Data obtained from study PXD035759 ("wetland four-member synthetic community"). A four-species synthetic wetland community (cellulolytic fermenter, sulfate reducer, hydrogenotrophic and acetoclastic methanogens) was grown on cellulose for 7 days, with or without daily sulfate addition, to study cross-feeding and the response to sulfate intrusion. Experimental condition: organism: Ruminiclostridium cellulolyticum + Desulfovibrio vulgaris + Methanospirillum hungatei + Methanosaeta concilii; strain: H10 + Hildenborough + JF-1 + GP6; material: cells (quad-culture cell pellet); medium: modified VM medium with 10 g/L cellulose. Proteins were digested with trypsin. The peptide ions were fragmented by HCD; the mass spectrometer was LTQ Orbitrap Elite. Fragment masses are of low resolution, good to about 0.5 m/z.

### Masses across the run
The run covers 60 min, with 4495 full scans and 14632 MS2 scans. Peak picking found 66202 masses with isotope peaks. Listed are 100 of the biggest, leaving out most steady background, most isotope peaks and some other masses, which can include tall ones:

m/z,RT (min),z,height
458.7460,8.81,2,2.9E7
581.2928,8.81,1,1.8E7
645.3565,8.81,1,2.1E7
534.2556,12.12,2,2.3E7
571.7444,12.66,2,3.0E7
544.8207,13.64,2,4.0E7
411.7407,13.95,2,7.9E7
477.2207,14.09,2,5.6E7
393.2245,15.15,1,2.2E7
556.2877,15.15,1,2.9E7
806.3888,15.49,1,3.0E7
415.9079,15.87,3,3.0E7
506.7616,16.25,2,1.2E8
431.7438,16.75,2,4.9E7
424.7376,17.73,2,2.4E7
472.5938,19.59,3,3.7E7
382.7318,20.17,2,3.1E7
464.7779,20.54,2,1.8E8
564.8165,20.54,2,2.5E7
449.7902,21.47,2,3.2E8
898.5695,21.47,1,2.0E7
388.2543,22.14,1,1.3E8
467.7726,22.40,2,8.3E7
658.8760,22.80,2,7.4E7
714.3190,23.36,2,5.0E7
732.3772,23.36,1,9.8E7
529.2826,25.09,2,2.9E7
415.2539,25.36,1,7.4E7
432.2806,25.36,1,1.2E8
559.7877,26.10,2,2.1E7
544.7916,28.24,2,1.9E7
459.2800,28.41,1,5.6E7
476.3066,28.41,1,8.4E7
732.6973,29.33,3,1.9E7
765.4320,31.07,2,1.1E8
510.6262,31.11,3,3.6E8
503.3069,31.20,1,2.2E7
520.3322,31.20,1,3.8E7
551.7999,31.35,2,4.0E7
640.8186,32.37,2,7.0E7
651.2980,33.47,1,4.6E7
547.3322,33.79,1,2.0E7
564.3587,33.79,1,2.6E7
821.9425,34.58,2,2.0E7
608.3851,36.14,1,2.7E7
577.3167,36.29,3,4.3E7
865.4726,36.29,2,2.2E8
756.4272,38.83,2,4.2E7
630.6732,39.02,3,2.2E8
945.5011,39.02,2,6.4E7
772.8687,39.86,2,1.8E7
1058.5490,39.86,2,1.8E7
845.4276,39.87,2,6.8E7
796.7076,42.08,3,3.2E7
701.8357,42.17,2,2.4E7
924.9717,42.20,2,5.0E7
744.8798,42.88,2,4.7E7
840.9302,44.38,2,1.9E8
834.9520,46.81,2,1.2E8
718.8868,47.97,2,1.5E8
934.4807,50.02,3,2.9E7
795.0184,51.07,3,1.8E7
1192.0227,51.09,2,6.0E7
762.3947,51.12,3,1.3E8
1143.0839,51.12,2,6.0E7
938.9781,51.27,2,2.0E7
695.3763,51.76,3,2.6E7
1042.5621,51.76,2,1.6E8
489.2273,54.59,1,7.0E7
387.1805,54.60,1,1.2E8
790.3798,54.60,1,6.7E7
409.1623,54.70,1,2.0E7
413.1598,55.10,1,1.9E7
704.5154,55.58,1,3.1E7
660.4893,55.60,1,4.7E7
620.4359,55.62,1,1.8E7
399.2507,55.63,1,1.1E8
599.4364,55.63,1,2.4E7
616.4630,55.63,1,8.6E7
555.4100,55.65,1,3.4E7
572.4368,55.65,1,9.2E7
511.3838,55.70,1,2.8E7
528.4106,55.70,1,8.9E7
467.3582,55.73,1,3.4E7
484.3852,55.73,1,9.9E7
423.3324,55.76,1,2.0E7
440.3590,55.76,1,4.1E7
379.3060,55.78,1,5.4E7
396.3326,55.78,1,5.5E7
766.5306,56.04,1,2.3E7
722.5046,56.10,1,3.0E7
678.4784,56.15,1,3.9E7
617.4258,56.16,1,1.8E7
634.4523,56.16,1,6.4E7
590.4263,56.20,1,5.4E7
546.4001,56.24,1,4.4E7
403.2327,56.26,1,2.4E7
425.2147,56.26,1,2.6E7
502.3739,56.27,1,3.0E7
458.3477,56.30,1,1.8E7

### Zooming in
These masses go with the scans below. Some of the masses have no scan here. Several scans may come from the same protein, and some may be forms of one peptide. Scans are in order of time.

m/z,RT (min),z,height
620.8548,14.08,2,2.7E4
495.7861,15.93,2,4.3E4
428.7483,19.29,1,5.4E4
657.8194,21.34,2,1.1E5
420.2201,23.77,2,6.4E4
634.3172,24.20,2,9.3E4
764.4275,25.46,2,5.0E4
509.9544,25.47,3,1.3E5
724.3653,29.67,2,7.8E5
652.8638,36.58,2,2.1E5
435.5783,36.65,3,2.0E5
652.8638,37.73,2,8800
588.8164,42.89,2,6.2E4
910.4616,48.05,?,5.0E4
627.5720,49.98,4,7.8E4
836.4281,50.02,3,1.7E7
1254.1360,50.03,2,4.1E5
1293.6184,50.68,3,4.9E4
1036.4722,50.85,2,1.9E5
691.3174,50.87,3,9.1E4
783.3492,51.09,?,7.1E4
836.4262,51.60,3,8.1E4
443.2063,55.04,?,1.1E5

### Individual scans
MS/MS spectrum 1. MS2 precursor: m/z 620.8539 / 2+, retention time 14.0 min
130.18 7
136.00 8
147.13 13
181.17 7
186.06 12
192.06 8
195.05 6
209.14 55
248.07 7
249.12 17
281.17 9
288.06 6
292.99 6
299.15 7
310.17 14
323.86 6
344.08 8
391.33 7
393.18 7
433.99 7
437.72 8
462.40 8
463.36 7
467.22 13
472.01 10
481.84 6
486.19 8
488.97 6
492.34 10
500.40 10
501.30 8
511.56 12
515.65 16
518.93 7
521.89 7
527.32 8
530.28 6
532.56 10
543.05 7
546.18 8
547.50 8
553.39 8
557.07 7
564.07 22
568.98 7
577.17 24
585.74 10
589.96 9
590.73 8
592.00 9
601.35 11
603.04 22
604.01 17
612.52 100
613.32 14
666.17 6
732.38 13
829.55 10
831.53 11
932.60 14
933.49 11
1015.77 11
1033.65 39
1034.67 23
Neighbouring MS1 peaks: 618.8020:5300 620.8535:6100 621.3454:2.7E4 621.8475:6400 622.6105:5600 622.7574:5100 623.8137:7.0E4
Explained peaks:
y1 147.13
y8 829.55
y9 2+ 472.01
y10 2+ 515.65
y11 2+ 564.07
b3 299.15
y1-NH3 130.18
y2-H2O 186.06
b2-NH3 195.05
b3-H2O 281.17
b9-H2O 932.60
Candidates, best first:
1. NPSLTARPISGK 0.99
Protein: Riboflavin biosynthesis protein RibD (Ccel_2006, B8I3L0)

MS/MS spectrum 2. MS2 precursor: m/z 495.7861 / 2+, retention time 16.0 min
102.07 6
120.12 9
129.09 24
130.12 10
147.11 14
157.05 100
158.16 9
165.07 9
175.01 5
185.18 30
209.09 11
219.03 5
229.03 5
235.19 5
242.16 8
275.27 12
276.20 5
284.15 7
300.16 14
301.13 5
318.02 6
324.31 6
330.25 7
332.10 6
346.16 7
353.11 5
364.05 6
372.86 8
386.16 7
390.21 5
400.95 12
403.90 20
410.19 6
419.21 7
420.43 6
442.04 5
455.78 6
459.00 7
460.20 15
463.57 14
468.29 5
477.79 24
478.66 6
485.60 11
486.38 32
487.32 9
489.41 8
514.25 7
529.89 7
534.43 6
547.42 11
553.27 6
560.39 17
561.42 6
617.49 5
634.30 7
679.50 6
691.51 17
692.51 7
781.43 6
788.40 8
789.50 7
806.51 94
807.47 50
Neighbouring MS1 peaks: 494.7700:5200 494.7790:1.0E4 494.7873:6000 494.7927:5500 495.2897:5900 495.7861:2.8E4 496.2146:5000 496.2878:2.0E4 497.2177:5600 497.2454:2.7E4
Explained peaks:
y1 147.11
y2 275.27
y4 489.41
y5 560.39
y6 691.51
y7 806.51
y7 2+ 403.90
b2 185.18
b3 300.16
y1-H2O 129.09
a2 157.05
prec-H2O 2+ 486.38
y5 iso1 561.42
y6 iso1 692.51
y7 iso1 807.47
Candidates, best first:
1. AIDMATLKK 0.99
Protein: Endoglucanase G (celCCG, P37700)

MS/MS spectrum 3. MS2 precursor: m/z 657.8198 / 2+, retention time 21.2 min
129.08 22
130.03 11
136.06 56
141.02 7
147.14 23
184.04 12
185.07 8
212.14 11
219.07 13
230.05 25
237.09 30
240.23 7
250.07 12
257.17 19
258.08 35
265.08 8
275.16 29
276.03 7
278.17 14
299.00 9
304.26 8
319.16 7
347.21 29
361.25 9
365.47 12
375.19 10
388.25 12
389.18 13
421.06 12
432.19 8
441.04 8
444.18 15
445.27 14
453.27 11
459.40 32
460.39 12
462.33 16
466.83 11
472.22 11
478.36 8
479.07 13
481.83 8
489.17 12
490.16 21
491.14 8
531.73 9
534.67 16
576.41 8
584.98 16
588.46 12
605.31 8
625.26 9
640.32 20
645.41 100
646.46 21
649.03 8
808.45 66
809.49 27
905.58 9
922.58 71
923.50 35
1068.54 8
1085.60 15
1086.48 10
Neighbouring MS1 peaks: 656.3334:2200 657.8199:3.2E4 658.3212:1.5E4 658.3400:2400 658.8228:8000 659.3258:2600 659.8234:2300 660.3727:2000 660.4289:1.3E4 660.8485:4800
Explained peaks:
y1 147.14
y2 275.16
y3 388.25
y4 459.40
y5 588.46
y6 645.41
y7 808.45
y8 922.58
y9 1085.60
b2 129.08
b3 230.05
y2-H2O 257.17
y9-NH3 1068.54
b3-H2O 212.14
b4-H2O 375.19
b5-H2O 489.17
b5-NH3 490.16
prec-H2O 2+ 649.03
imm Y 136.06
y4 iso1 460.39
b5-NH3 iso1 491.14
y6 iso1 646.46
y7 iso1 809.49
y8 iso1 923.50
y9 iso1 1086.48
Candidates, best first:
1. AGTYNYGEALQK 0.99
Protein: Endoglucanase G (celCCG, P37700)

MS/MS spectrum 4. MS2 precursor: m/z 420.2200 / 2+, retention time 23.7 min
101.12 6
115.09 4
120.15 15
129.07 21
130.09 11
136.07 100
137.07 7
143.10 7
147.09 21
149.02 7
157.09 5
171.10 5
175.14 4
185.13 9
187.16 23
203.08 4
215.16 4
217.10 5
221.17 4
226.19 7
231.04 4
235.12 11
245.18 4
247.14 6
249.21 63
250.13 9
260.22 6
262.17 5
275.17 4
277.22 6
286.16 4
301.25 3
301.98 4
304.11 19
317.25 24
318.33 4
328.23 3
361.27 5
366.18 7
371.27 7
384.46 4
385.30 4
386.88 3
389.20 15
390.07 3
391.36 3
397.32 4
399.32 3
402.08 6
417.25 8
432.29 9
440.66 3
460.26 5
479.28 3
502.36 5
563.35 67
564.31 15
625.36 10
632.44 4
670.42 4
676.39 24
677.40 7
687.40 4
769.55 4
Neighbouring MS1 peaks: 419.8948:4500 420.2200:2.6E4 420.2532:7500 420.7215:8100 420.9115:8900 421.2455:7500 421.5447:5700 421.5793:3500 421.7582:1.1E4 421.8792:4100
Explained peaks:
y1 147.09
y2 260.22
y3 317.25
y4 432.29
y5 563.35
y6 676.39
b2 277.22
y1-H2O 129.07
a2 249.21
y5 iso1 564.31
y6 iso1 677.40
Candidates, best first:
1. YIMDGIK 0.99
Protein: Endoglucanase G (celCCG, P37700)

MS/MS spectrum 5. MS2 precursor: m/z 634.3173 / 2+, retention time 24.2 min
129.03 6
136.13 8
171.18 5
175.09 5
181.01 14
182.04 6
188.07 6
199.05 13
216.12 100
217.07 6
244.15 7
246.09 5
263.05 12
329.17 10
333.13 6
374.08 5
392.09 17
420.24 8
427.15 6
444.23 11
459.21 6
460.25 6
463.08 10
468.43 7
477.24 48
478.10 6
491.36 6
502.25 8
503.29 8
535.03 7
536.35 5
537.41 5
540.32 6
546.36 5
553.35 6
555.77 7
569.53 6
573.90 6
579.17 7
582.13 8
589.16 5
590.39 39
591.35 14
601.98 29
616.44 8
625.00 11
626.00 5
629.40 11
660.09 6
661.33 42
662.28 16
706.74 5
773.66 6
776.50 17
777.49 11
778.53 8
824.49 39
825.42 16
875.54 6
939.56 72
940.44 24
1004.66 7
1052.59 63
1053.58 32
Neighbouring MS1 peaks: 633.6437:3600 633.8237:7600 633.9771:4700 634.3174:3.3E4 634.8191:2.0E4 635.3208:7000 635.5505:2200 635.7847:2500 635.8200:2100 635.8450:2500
Explained peaks:
y1 175.09
y3 333.13
y4 420.24
y5 477.24
y6 590.39
y7 661.33
y8 824.49
y9 939.56
y10 1052.59
b2 216.12
b3 329.17
b4 444.23
y5-H2O 459.21
b2-NH3 199.05
b4-NH3 427.15
a2 188.07
imm Y 136.13
y5 iso1 478.10
y6 iso1 591.35
y7 iso1 662.28
y8 iso1 825.42
y9 iso1 940.44
y10 iso1 1053.58
Candidates, best first:
1. SQIDYALGSTGR 0.99
Protein: Endoglucanase G (celCCG, P37700)

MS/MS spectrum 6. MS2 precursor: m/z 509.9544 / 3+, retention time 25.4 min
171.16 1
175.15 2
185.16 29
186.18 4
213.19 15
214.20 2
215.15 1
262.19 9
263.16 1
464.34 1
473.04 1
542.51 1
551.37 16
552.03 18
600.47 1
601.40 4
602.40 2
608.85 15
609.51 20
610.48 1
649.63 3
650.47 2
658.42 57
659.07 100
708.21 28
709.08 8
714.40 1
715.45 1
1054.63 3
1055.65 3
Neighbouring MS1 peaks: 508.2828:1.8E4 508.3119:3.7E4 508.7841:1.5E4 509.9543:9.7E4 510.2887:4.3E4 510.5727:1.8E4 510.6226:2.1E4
Explained peaks:
y1 175.15
y2 262.19
y6 714.40
y10 2+ 551.37
y11 2+ 608.85
y13 2+ 708.21
b2 213.19
y12-H2O 2+ 649.63
a2 185.16
b7 or y12 2+ 658.42
Candidates, best first:
1. IVVDSSGRIPIESR 0.99
Protein: Riboflavin biosynthesis protein RibD (Ccel_2006, B8I3L0)

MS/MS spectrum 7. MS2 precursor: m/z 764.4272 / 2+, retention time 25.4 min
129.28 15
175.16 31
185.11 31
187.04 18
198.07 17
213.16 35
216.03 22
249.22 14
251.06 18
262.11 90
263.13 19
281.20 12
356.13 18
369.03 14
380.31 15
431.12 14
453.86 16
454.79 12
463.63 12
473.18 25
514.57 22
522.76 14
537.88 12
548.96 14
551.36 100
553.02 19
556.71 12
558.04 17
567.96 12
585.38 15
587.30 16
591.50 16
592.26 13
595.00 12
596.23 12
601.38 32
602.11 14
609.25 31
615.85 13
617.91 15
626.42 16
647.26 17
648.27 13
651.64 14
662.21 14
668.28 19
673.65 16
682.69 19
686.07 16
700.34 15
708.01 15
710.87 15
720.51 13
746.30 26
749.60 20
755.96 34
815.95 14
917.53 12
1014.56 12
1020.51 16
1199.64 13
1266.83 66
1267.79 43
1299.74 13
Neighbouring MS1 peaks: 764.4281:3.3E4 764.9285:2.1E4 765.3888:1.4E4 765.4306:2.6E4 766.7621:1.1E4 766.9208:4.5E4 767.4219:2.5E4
The same neutral mass as scan 6, in a different charge state and at about the same time. Shared peaks include that scan's b2, y1, y2, y10 2+, y11 2+ and y13 2+.
Explained peaks:
y1 175.16
y2 262.11
y9 1014.56
y10 2+ 551.36
y11 2+ 609.25
y13 2+ 708.01
b2 213.16
b12 1266.83
y11-NH3 1199.64
a2 185.11
y5 or b6 601.38
b12 iso1 1267.79
Candidates, best first:
1. IVVDSSGRIPIESR 0.99
Protein: Riboflavin biosynthesis protein RibD (Ccel_2006, B8I3L0)

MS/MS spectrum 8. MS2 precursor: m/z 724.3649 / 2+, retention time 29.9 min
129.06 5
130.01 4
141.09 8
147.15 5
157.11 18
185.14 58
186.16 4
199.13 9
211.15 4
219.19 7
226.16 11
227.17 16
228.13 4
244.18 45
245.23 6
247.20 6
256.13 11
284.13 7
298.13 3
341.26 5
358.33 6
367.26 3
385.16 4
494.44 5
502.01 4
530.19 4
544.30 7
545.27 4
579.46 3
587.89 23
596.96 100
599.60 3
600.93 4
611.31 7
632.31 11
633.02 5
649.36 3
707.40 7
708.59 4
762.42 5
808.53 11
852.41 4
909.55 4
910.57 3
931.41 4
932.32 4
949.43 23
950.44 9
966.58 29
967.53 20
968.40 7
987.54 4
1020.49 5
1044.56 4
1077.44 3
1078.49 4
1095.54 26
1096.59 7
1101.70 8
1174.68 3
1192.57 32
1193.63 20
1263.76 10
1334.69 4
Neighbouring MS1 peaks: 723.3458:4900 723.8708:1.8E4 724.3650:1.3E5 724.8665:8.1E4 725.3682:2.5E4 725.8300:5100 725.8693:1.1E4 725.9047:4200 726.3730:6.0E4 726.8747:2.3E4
Explained peaks:
y1 147.15
y2 244.18
y3 358.33
y4 544.30
y5 707.40
y6 808.53
y7 909.55
y8 966.58
y9 1095.54
y10 1192.57
y10 2+ 596.96
y11 1263.76
y11 2+ 632.31
y12 1334.69
b2 185.14
b3 256.13
y1-H2O 129.06
y2-H2O 226.16
y2-NH3 227.17
y3-NH3 341.26
y8-NH3 949.43
y9-H2O 1077.44
y9-NH3 1078.49
y10-H2O 1174.68
y10-H2O 2+ 587.89
a2 157.11
y8-NH3 iso1 950.44
y8 iso1 967.53
y9 iso1 1096.59
y10 iso1 1193.63
Candidates, best first:
1. IAAPQ(deam)GTTYWNPK 0.85
Protein: Endoglucanase G (celCCG, P37700)

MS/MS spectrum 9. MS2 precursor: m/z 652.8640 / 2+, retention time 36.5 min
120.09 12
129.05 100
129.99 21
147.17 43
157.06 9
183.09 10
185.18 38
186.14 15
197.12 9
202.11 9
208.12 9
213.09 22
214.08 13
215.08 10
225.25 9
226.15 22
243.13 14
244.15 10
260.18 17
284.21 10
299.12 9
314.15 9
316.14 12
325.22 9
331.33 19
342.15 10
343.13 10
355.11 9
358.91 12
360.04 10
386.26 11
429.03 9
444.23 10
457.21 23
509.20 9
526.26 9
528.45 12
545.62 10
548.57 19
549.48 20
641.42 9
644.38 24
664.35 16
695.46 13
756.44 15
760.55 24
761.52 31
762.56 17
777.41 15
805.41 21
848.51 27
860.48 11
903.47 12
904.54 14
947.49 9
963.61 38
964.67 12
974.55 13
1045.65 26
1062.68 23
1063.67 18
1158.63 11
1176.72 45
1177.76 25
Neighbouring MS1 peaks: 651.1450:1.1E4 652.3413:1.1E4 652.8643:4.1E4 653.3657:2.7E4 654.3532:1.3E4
Explained peaks:
y1 147.17
y2 260.18
y3 331.33
y5 549.48
y6 664.35
y7 777.41
y8 848.51
y9 963.61
y10 1062.68
y11 1176.72
b2 243.13
b3 342.15
b4 457.21
b5 528.45
b6 641.42
b7 756.44
b8 903.47
b9 974.55
b10 1045.65
b11 1158.63
y1-H2O 129.05
b2-H2O 225.25
b2-NH3 226.15
b3-NH3 325.22
imm F 120.09
y9 iso1 964.67
y10 iso1 1063.67
y11 iso1 1177.76
Candidates, best first:
1. KNVDALDFAALK 0.99
Protein: Endoglucanase G (celCCG, P37700)

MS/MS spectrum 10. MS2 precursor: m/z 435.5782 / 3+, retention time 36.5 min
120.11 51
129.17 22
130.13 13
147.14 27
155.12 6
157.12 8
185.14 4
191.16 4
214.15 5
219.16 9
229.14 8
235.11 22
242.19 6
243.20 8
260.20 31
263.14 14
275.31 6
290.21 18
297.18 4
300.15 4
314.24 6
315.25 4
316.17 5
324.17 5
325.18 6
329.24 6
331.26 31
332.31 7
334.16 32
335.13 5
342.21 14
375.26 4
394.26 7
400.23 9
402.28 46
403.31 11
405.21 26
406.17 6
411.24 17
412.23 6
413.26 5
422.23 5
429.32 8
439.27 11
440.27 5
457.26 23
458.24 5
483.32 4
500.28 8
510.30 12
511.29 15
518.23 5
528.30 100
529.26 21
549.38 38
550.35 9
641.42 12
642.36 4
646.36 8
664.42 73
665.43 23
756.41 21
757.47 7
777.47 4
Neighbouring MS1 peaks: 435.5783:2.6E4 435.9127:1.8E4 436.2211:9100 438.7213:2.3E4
Same neutral mass as scan 9, in a different charge state and at about the same time. Shared peaks include scan 9's b6, b7, y1, y2, y3, y5, y6 and y7.
Explained peaks:
y1 147.14
y2 260.20
y3 331.26
y4 402.28
y5 549.38
y6 664.42
y7 777.47
b3 342.21
b4 457.26
b4 2+ 229.14
b5 528.30
b6 641.42
b7 756.41
y1-H2O 129.17
y2-H2O 242.19
y6-H2O 646.36
b3-NH3 325.18
b4-H2O 439.27
b5-H2O 510.30
b5-NH3 511.29
a4 429.32
imm F 120.11
y4 iso1 403.31
b4 iso1 458.24
b5 iso1 529.26
y5 iso1 550.35
b6 iso1 642.36
y6 iso1 665.43
b7 iso1 757.47
Candidates, best first:
1. KNVDALDFAALK 0.99
Protein: Endoglucanase G (celCCG, P37700)

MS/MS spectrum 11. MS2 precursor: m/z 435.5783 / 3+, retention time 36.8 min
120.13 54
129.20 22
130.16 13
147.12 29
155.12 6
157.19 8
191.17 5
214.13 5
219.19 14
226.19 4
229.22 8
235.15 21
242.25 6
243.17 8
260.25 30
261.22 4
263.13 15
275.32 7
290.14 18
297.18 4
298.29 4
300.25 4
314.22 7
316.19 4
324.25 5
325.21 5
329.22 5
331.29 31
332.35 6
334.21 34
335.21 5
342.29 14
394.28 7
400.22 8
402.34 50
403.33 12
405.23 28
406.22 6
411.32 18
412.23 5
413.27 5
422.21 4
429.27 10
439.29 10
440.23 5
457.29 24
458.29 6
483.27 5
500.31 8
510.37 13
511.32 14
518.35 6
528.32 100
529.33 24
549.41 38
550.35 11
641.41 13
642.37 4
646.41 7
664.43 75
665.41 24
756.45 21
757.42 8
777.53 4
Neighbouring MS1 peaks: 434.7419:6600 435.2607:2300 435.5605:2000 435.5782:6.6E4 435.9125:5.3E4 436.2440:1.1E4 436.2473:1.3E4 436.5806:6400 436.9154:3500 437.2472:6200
The same precursor as scan 10 and at about the same time. Shared peaks include that scan's b7, y1, y2, y3, y4, y5, y6 and y7.
Explained peaks:
y1 147.12
y2 260.25
y3 331.29
y4 402.34
y5 549.41
y5 2+ 275.32
y6 664.43
y7 777.53
b2 243.17
b3 342.29
b4 457.29
b4 2+ 229.22
b5 528.32
b6 641.41
b7 756.45
y1-H2O 129.20
y2-H2O 242.25
y6-H2O 646.41
b2-NH3 226.19
b4-H2O 439.29
b5-H2O 510.37
b5-NH3 511.32
a4 429.27
a5 500.31
imm F 120.13
y4 iso1 403.33
b4 iso1 458.29
b5 iso1 529.33
y5 iso1 550.35
b6 iso1 642.37
y6 iso1 665.41
b7 iso1 757.42
Candidates, best first:
1. KNVDALDFAALK 0.99
Protein: Endoglucanase G (celCCG, P37700)

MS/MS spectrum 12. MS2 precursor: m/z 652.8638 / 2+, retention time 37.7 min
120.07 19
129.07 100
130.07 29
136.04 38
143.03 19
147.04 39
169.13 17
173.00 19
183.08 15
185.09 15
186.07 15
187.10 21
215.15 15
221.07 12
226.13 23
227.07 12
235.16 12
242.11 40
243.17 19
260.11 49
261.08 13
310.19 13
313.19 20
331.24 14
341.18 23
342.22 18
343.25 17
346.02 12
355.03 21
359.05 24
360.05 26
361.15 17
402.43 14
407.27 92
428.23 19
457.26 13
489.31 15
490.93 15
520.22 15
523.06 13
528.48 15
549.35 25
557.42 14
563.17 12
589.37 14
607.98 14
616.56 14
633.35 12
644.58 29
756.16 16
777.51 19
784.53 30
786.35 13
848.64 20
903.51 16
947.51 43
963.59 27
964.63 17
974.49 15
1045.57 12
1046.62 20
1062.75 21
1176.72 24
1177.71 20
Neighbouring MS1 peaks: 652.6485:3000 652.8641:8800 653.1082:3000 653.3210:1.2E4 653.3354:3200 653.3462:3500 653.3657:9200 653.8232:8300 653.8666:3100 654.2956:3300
The same neutral mass as scan 11, at another charge. Recurring here: scan 11's b4, b5, y1, y2, y3, y4, y5 and y7.
Explained peaks:
y1 147.04
y2 260.11
y3 331.24
y4 402.43
y5 549.35
y7 777.51
y8 848.64
y9 963.59
y10 1062.75
y11 1176.72
b4 457.26
b5 528.48
b8 903.51
b9 974.49
b10 1045.57
y1-H2O 129.07
y2-H2O 242.11
y3-H2O 313.19
b2-NH3 226.13
a2 215.15
imm F 120.07
y9 iso1 964.63
y11 iso1 1177.71
Candidates, best first:
1. KNVDALDFAALK 0.99
Protein: Endoglucanase G (celCCG, P37700)

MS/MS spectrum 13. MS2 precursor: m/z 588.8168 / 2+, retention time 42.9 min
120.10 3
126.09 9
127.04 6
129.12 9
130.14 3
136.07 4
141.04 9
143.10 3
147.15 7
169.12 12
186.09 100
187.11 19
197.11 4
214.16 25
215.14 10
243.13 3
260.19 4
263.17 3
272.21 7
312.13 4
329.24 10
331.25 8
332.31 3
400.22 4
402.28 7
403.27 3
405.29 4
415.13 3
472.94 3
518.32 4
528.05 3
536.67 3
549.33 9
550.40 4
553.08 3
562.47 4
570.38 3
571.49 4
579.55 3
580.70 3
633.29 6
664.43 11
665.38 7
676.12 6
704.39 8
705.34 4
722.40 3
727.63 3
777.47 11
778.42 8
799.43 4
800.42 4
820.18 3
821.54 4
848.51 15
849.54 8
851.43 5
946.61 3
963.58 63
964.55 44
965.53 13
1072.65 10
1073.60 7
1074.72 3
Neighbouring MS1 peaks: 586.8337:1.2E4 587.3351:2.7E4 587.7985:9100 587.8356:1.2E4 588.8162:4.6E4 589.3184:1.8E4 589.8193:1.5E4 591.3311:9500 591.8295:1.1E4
Against scan 10, the neutral mass is about 128.09 Da lighter. Recurring here: that scan's y1, y2, y3, y4, y5, y6 and y7. Moved by the same mass: that scan's b3 to 214.16 (b2 here), b4 to 329.24 (b3 here), b5 to 400.22 (b4 here).
Explained peaks:
y1 147.15
y2 260.19
y3 331.25
y4 402.28
y5 549.33
y6 664.43
y7 777.47
y8 848.51
y9 963.58
b2 214.16
b3 329.24
b4 400.22
y1-H2O 129.12
y2-NH3 243.13
y9-NH3 946.61
b2-NH3 197.11
b3-NH3 312.13
a2 186.09
imm F 120.10
y5 iso1 550.40
y8 iso1 849.54
y9 iso1 964.55
Candidates, best first:
1. NVDALDFAALK 0.99
Protein: Endoglucanase G (celCCG, P37700)

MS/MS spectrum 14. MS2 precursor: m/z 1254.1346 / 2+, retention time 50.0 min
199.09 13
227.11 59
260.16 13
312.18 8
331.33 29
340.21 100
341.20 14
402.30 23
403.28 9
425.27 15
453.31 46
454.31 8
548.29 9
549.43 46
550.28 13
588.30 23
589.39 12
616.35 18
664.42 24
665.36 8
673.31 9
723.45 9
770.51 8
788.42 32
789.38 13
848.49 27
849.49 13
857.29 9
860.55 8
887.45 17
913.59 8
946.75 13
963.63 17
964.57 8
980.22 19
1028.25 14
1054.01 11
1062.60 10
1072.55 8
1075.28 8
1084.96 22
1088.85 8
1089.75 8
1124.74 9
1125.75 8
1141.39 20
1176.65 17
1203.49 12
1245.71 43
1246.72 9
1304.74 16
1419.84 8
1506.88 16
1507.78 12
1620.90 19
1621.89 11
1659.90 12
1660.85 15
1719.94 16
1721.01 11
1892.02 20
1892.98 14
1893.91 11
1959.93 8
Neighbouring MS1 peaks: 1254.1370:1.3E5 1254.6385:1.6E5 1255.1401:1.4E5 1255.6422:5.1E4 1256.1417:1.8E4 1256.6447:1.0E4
Relative to scan 9, the neutral mass is about 1202.54 Da heavier. Recurring here: that scan's y2, y3, y5, y6, y8, y9, y10 and y11. Shifted by that mass: scan 9's b4 to 1659.90 (b15 here).
Explained peaks:
y2 260.16
y3 331.33
y4 402.30
y5 549.43
y6 664.42
y8 848.49
y9 963.63
y10 1062.60
y11 1176.65
y12 1304.74
y13 1419.84
y14 1506.88
y15 1620.90
y16 1719.94
y16 2+ 860.55
y18 1892.02
y18 2+ 946.75
y19 2+ 1028.25
y21 2+ 1141.39
b2 227.11
b3 340.21
b4 453.31
b5 616.35
b6 673.31
b7 788.42
b8 887.45
b11 1203.49
b13 2+ 723.45
b15 1659.90
b18 2+ 980.22
b21 2+ 1124.74
b7-H2O 770.51
b17-H2O 2+ 913.59
a2 199.09
a3 312.18
a4 425.27
a5 588.30
y4 iso1 403.28
b4 iso1 454.31
y5 iso1 550.28
y6 iso1 665.36
b7 iso1 789.38
y8 iso1 849.49
y9 iso1 964.57
y14 iso1 1507.78
y15 iso1 1621.89
b15 iso1 1660.85
y16 iso1 1721.01
y18 iso1 1892.98
Candidates, best first:
1. PEILYGDVNSDKNVDALDFAALK 0.99
Protein: Endoglucanase G (celCCG, P37700)

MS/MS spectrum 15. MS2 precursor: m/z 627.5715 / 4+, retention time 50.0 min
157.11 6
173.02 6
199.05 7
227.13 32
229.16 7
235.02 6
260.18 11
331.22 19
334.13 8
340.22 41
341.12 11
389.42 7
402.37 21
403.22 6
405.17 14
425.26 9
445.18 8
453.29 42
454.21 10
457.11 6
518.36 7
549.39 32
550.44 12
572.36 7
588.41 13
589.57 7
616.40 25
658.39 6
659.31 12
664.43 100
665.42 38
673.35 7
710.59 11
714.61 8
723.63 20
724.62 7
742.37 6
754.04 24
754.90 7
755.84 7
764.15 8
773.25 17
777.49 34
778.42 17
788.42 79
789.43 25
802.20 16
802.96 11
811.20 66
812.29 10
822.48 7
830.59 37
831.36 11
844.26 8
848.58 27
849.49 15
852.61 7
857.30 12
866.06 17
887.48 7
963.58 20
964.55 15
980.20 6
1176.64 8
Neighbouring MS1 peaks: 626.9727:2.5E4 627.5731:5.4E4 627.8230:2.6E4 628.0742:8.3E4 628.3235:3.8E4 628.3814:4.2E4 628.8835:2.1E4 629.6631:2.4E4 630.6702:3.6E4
Same neutral mass as scan 14, at another charge and at about the same time. The peaks in common include scan 14's y2, y3, y4, y5, y6, y8, y9 and y11.
Explained peaks:
y2 260.18
y3 331.22
y4 402.37
y5 549.39
y6 664.43
y7 777.49
y7 2+ 389.42
y8 848.58
y9 963.58
y11 1176.64
y13 2+ 710.59
y14 2+ 754.04
y15 2+ 811.20
b2 227.13
b3 340.22
b4 453.29
b5 616.40
b6 673.35
b7 788.42
b8 887.48
b14 2+ 773.25
b15 2+ 830.59
b16 2+ 866.06
b18 2+ 980.20
y15-H2O 2+ 802.20
b14-H2O 2+ 764.15
a2 199.05
a5 588.41
b13 2+ or y20 3+ 723.63
y4 iso1 403.22
b4 iso1 454.21
y5 iso1 550.44
y6 iso1 665.42
y7 iso1 778.42
b7 iso1 789.43
y8 iso1 849.49
y9 iso1 964.55
Candidates, best first:
1. PEILYGDVNSDKNVDALDFAALK 0.99
Protein: Endoglucanase G (celCCG, P37700)

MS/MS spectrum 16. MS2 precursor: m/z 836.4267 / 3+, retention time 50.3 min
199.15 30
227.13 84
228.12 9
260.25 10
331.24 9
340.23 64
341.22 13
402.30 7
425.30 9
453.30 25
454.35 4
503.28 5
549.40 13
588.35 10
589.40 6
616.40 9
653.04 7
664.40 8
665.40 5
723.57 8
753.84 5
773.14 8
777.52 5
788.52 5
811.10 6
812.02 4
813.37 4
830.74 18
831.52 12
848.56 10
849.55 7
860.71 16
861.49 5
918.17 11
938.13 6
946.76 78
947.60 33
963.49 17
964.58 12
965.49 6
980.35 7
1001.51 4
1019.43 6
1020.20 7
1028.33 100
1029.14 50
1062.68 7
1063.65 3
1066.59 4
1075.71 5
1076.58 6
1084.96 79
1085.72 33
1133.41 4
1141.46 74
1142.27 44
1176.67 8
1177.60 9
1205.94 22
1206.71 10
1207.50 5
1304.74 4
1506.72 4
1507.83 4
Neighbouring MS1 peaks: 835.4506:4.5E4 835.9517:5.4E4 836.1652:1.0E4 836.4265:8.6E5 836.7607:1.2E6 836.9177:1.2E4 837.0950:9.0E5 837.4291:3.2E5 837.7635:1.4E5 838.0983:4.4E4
The same neutral mass as scan 15, at another charge and at about the same time. The peaks in common include that scan's y5, y6, y7, y8, y9, y11, y14 2+ and y15 2+.
Explained peaks:
y2 260.25
y3 331.24
y4 402.30
y5 549.40
y6 664.40
y7 777.52
y8 848.56
y9 963.49
y10 1062.68
y11 1176.67
y12 1304.74
y12 2+ 653.04
y14 1506.72
y14 2+ 753.84
y15 2+ 811.10
y16 2+ 860.71
y17 2+ 918.17
y18 2+ 946.76
y19 2+ 1028.33
y20 2+ 1084.96
y21 2+ 1141.46
y22 2+ 1205.94
b2 227.13
b3 340.23
b4 453.30
b5 616.40
b7 788.52
b9 1001.51
b14 2+ 773.14
y20-H2O 2+ 1075.71
a2 199.15
a5 588.35
b4 iso1 454.35
y9 iso1 964.58
y10 iso1 1063.65
y14 iso1 1507.83
Candidates, best first:
1. PEILYGDVNSDKNVDALDFAALK 0.99
Protein: Endoglucanase G (celCCG, P37700)

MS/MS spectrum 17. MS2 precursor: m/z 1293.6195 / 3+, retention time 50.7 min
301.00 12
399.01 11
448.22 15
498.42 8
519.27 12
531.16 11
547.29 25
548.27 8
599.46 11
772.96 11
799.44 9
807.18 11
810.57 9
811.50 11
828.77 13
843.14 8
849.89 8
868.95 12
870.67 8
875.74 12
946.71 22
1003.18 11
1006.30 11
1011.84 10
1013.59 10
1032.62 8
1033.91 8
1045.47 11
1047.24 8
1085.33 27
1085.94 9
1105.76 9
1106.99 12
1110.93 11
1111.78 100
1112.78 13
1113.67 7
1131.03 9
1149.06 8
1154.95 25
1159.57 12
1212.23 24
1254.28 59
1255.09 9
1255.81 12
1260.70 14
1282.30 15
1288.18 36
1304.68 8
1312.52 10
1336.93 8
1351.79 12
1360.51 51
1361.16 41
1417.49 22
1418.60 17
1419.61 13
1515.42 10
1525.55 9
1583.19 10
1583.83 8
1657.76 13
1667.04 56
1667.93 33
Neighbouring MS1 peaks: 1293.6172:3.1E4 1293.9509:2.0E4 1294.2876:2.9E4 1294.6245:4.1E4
Explained peaks:
y12 1304.68
y18 2+ 946.71
y23 2+ 1254.28
y25 2+ 1360.51
y26 2+ 1417.49
y28 2+ 1525.55
b5 547.29
b11 1045.47
b12 1159.57
b26 2+ 1351.79
b20-H2O 2+ 1013.59
a5 519.27
b5 iso1 548.27
Candidates, best first:
1. VFGNEPAGGSENPDPEILYGDVNSDKNVDALDFAALK as its M+1 isotope 0.80
2. VFGNEPAGGSENPDPEILYGDVN(deam)SDKNVDALDFAALK 0.05
Protein: Endoglucanase G (celCCG, P37700)

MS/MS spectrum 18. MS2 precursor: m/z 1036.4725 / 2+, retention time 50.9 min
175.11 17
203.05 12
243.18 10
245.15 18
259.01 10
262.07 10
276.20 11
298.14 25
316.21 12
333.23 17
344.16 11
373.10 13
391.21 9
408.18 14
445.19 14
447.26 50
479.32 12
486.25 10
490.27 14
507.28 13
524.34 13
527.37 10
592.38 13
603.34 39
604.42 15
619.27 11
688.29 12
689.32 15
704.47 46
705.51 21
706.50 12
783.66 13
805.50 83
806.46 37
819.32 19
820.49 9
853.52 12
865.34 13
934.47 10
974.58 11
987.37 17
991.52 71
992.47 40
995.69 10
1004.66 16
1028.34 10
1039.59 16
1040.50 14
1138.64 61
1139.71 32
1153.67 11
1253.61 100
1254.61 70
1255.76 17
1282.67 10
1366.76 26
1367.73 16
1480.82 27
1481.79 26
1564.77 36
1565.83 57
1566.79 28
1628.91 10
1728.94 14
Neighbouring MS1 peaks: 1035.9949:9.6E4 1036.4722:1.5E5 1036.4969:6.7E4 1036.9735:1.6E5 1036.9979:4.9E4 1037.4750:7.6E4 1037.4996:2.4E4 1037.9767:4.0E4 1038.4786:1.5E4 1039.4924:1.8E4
Explained peaks:
y2 276.20
y3 333.23
y4 447.26
y6 603.34
y7 704.47
y8 805.50
y9 991.52
y10 1138.64
y11 1253.61
y12 1366.76
y13 1480.82
b2 203.05
b3 316.21
b4 445.19
b5 592.38
b7 819.32
b8 934.47
y9-NH3 974.58
b3-H2O 298.14
b6-H2O 688.29
b6-NH3 689.32
y1 or a2 175.11
y6 iso1 604.42
y7 iso1 705.51
y8 iso1 806.46
b7 iso1 820.49
y9 iso1 992.47
y10 iso1 1139.71
y11 iso1 1254.61
y12 iso1 1367.73
y13 iso1 1481.79
Candidates, best first:
1. DSIEM(ox)NLDFWTTGVNGTR 0.99
Protein: Endoglucanase G (celCCG, P37700)

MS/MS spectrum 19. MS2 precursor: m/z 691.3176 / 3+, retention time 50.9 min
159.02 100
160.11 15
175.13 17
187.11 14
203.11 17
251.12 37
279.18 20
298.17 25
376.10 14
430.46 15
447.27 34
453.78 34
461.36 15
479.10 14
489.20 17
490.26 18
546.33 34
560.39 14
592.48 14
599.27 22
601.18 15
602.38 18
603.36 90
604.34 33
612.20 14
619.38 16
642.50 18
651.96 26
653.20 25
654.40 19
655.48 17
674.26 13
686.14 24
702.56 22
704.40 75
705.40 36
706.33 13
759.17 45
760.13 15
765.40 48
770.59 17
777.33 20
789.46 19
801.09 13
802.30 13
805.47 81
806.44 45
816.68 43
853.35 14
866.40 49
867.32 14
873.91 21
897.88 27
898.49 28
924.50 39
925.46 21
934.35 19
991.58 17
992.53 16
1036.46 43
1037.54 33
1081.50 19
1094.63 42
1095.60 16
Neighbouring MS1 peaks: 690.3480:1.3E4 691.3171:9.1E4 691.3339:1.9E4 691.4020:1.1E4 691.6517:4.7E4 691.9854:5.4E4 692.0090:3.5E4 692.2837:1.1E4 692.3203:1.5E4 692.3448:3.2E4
The same neutral mass as scan 18, at another charge and at about the same time. Recurring here: that scan's b2, b8, y4, y6, y7, y8 and y9.
Explained peaks:
y1 175.13
y4 447.27
y5 546.33
y6 603.36
y7 704.40
y8 805.47
y9 991.58
b2 203.11
b8 934.35
b9 1081.50
b3-H2O 298.17
imm W 159.02
y6 iso1 604.34
y7 iso1 705.40
y8 iso1 806.44
Candidates, best first:
1. DSIEM(ox)NLDFWTTGVNGTR 0.99
Protein: Endoglucanase G (celCCG, P37700)

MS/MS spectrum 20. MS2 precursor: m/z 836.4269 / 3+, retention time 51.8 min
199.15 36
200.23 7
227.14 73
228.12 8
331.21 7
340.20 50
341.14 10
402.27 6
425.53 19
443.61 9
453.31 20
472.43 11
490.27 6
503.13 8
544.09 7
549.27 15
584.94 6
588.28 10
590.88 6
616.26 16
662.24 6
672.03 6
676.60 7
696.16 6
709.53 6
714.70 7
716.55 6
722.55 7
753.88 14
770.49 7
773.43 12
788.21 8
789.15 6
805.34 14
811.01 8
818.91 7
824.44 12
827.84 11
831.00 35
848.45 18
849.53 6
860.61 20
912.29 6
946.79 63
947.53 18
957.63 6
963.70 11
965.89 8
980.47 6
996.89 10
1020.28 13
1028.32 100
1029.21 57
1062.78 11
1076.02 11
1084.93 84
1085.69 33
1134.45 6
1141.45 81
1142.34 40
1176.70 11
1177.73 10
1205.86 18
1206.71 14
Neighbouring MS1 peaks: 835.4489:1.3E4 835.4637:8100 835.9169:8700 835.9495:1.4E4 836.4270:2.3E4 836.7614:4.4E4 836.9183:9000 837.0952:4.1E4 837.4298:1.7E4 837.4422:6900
Same precursor as scan 16, but 2 min later. Recurring here: scan 16's y14 2+, y15 2+, y16 2+, y18 2+, y19 2+, y20 2+, y21 2+ and y22 2+.
Explained peaks:
y3 331.21
y4 402.27
y5 549.27
y8 848.45
y11 1176.70
y14 2+ 753.88
y15 2+ 811.01
y16 2+ 860.61
y18 2+ 946.79
y19 2+ 1028.32
y20 2+ 1084.93
y21 2+ 1141.45
y22 2+ 1205.86
b2 227.14
b3 340.20
b4 453.31
b5 616.26
b18 2+ 980.47
a2 199.15
a5 588.28
y20-NH3 2+ or y20-H2O 2+ 1076.02
y8 iso1 849.53
Candidates, best first:
1. PEILYGDVNSDKNVDALDFAALK 0.99
Protein: Endoglucanase G (celCCG, P37700)

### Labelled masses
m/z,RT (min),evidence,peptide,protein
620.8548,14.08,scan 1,NPSLTARPISGK,Riboflavin biosynthesis protein RibD (B8I3L0)
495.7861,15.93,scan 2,AIDMATLKK,celCCG
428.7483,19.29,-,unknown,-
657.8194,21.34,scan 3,AGTYNYGEALQK,celCCG
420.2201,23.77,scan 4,YIMDGIK,celCCG
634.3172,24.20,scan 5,SQIDYALGSTGR,celCCG
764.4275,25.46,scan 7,IVVDSSGRIPIESR,Riboflavin biosynthesis protein RibD (B8I3L0)
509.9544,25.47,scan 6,IVVDSSGRIPIESR,Riboflavin biosynthesis protein RibD (B8I3L0)
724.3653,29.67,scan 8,IAAPQ(deam)GTTYWNPK,celCCG
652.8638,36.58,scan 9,KNVDALDFAALK,celCCG
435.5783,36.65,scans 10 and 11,KNVDALDFAALK,celCCG
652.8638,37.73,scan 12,KNVDALDFAALK,celCCG
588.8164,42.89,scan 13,NVDALDFAALK,celCCG
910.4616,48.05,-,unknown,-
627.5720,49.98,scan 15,PEILYGDVNSDKNVDALDFAALK,celCCG
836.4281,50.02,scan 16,PEILYGDVNSDKNVDALDFAALK,celCCG
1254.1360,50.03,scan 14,PEILYGDVNSDKNVDALDFAALK,celCCG
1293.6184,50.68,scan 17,VFGNEPAGGSENPDPEILYGDVNSDKNVDALDFAALK as its M+1 isotope (uncertain),celCCG
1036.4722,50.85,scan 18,DSIEM(ox)NLDFWTTGVNGTR,celCCG
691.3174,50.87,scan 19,DSIEM(ox)NLDFWTTGVNGTR,celCCG
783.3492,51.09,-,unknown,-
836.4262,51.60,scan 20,PEILYGDVNSDKNVDALDFAALK,celCCG
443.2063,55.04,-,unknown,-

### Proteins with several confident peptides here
- Scans 1, 6 and 7: 2 peptides of Riboflavin biosynthesis protein RibD (Ccel_2006, B8I3L0). These scans cover residues 202-213 and 220-233 of its 367 residues.
- Scans 2, 3, 4, 5, 8, 9, 10, 11, 12, 13, 14, 15, 16, 17, 18, 19 and 20: 10 peptides of Endoglucanase G (celCCG, P37700). These scans cover residues 36-47, 127-133, 315-332, 382-393, 603-615, 644-680 and 705-713 of its 725 residues.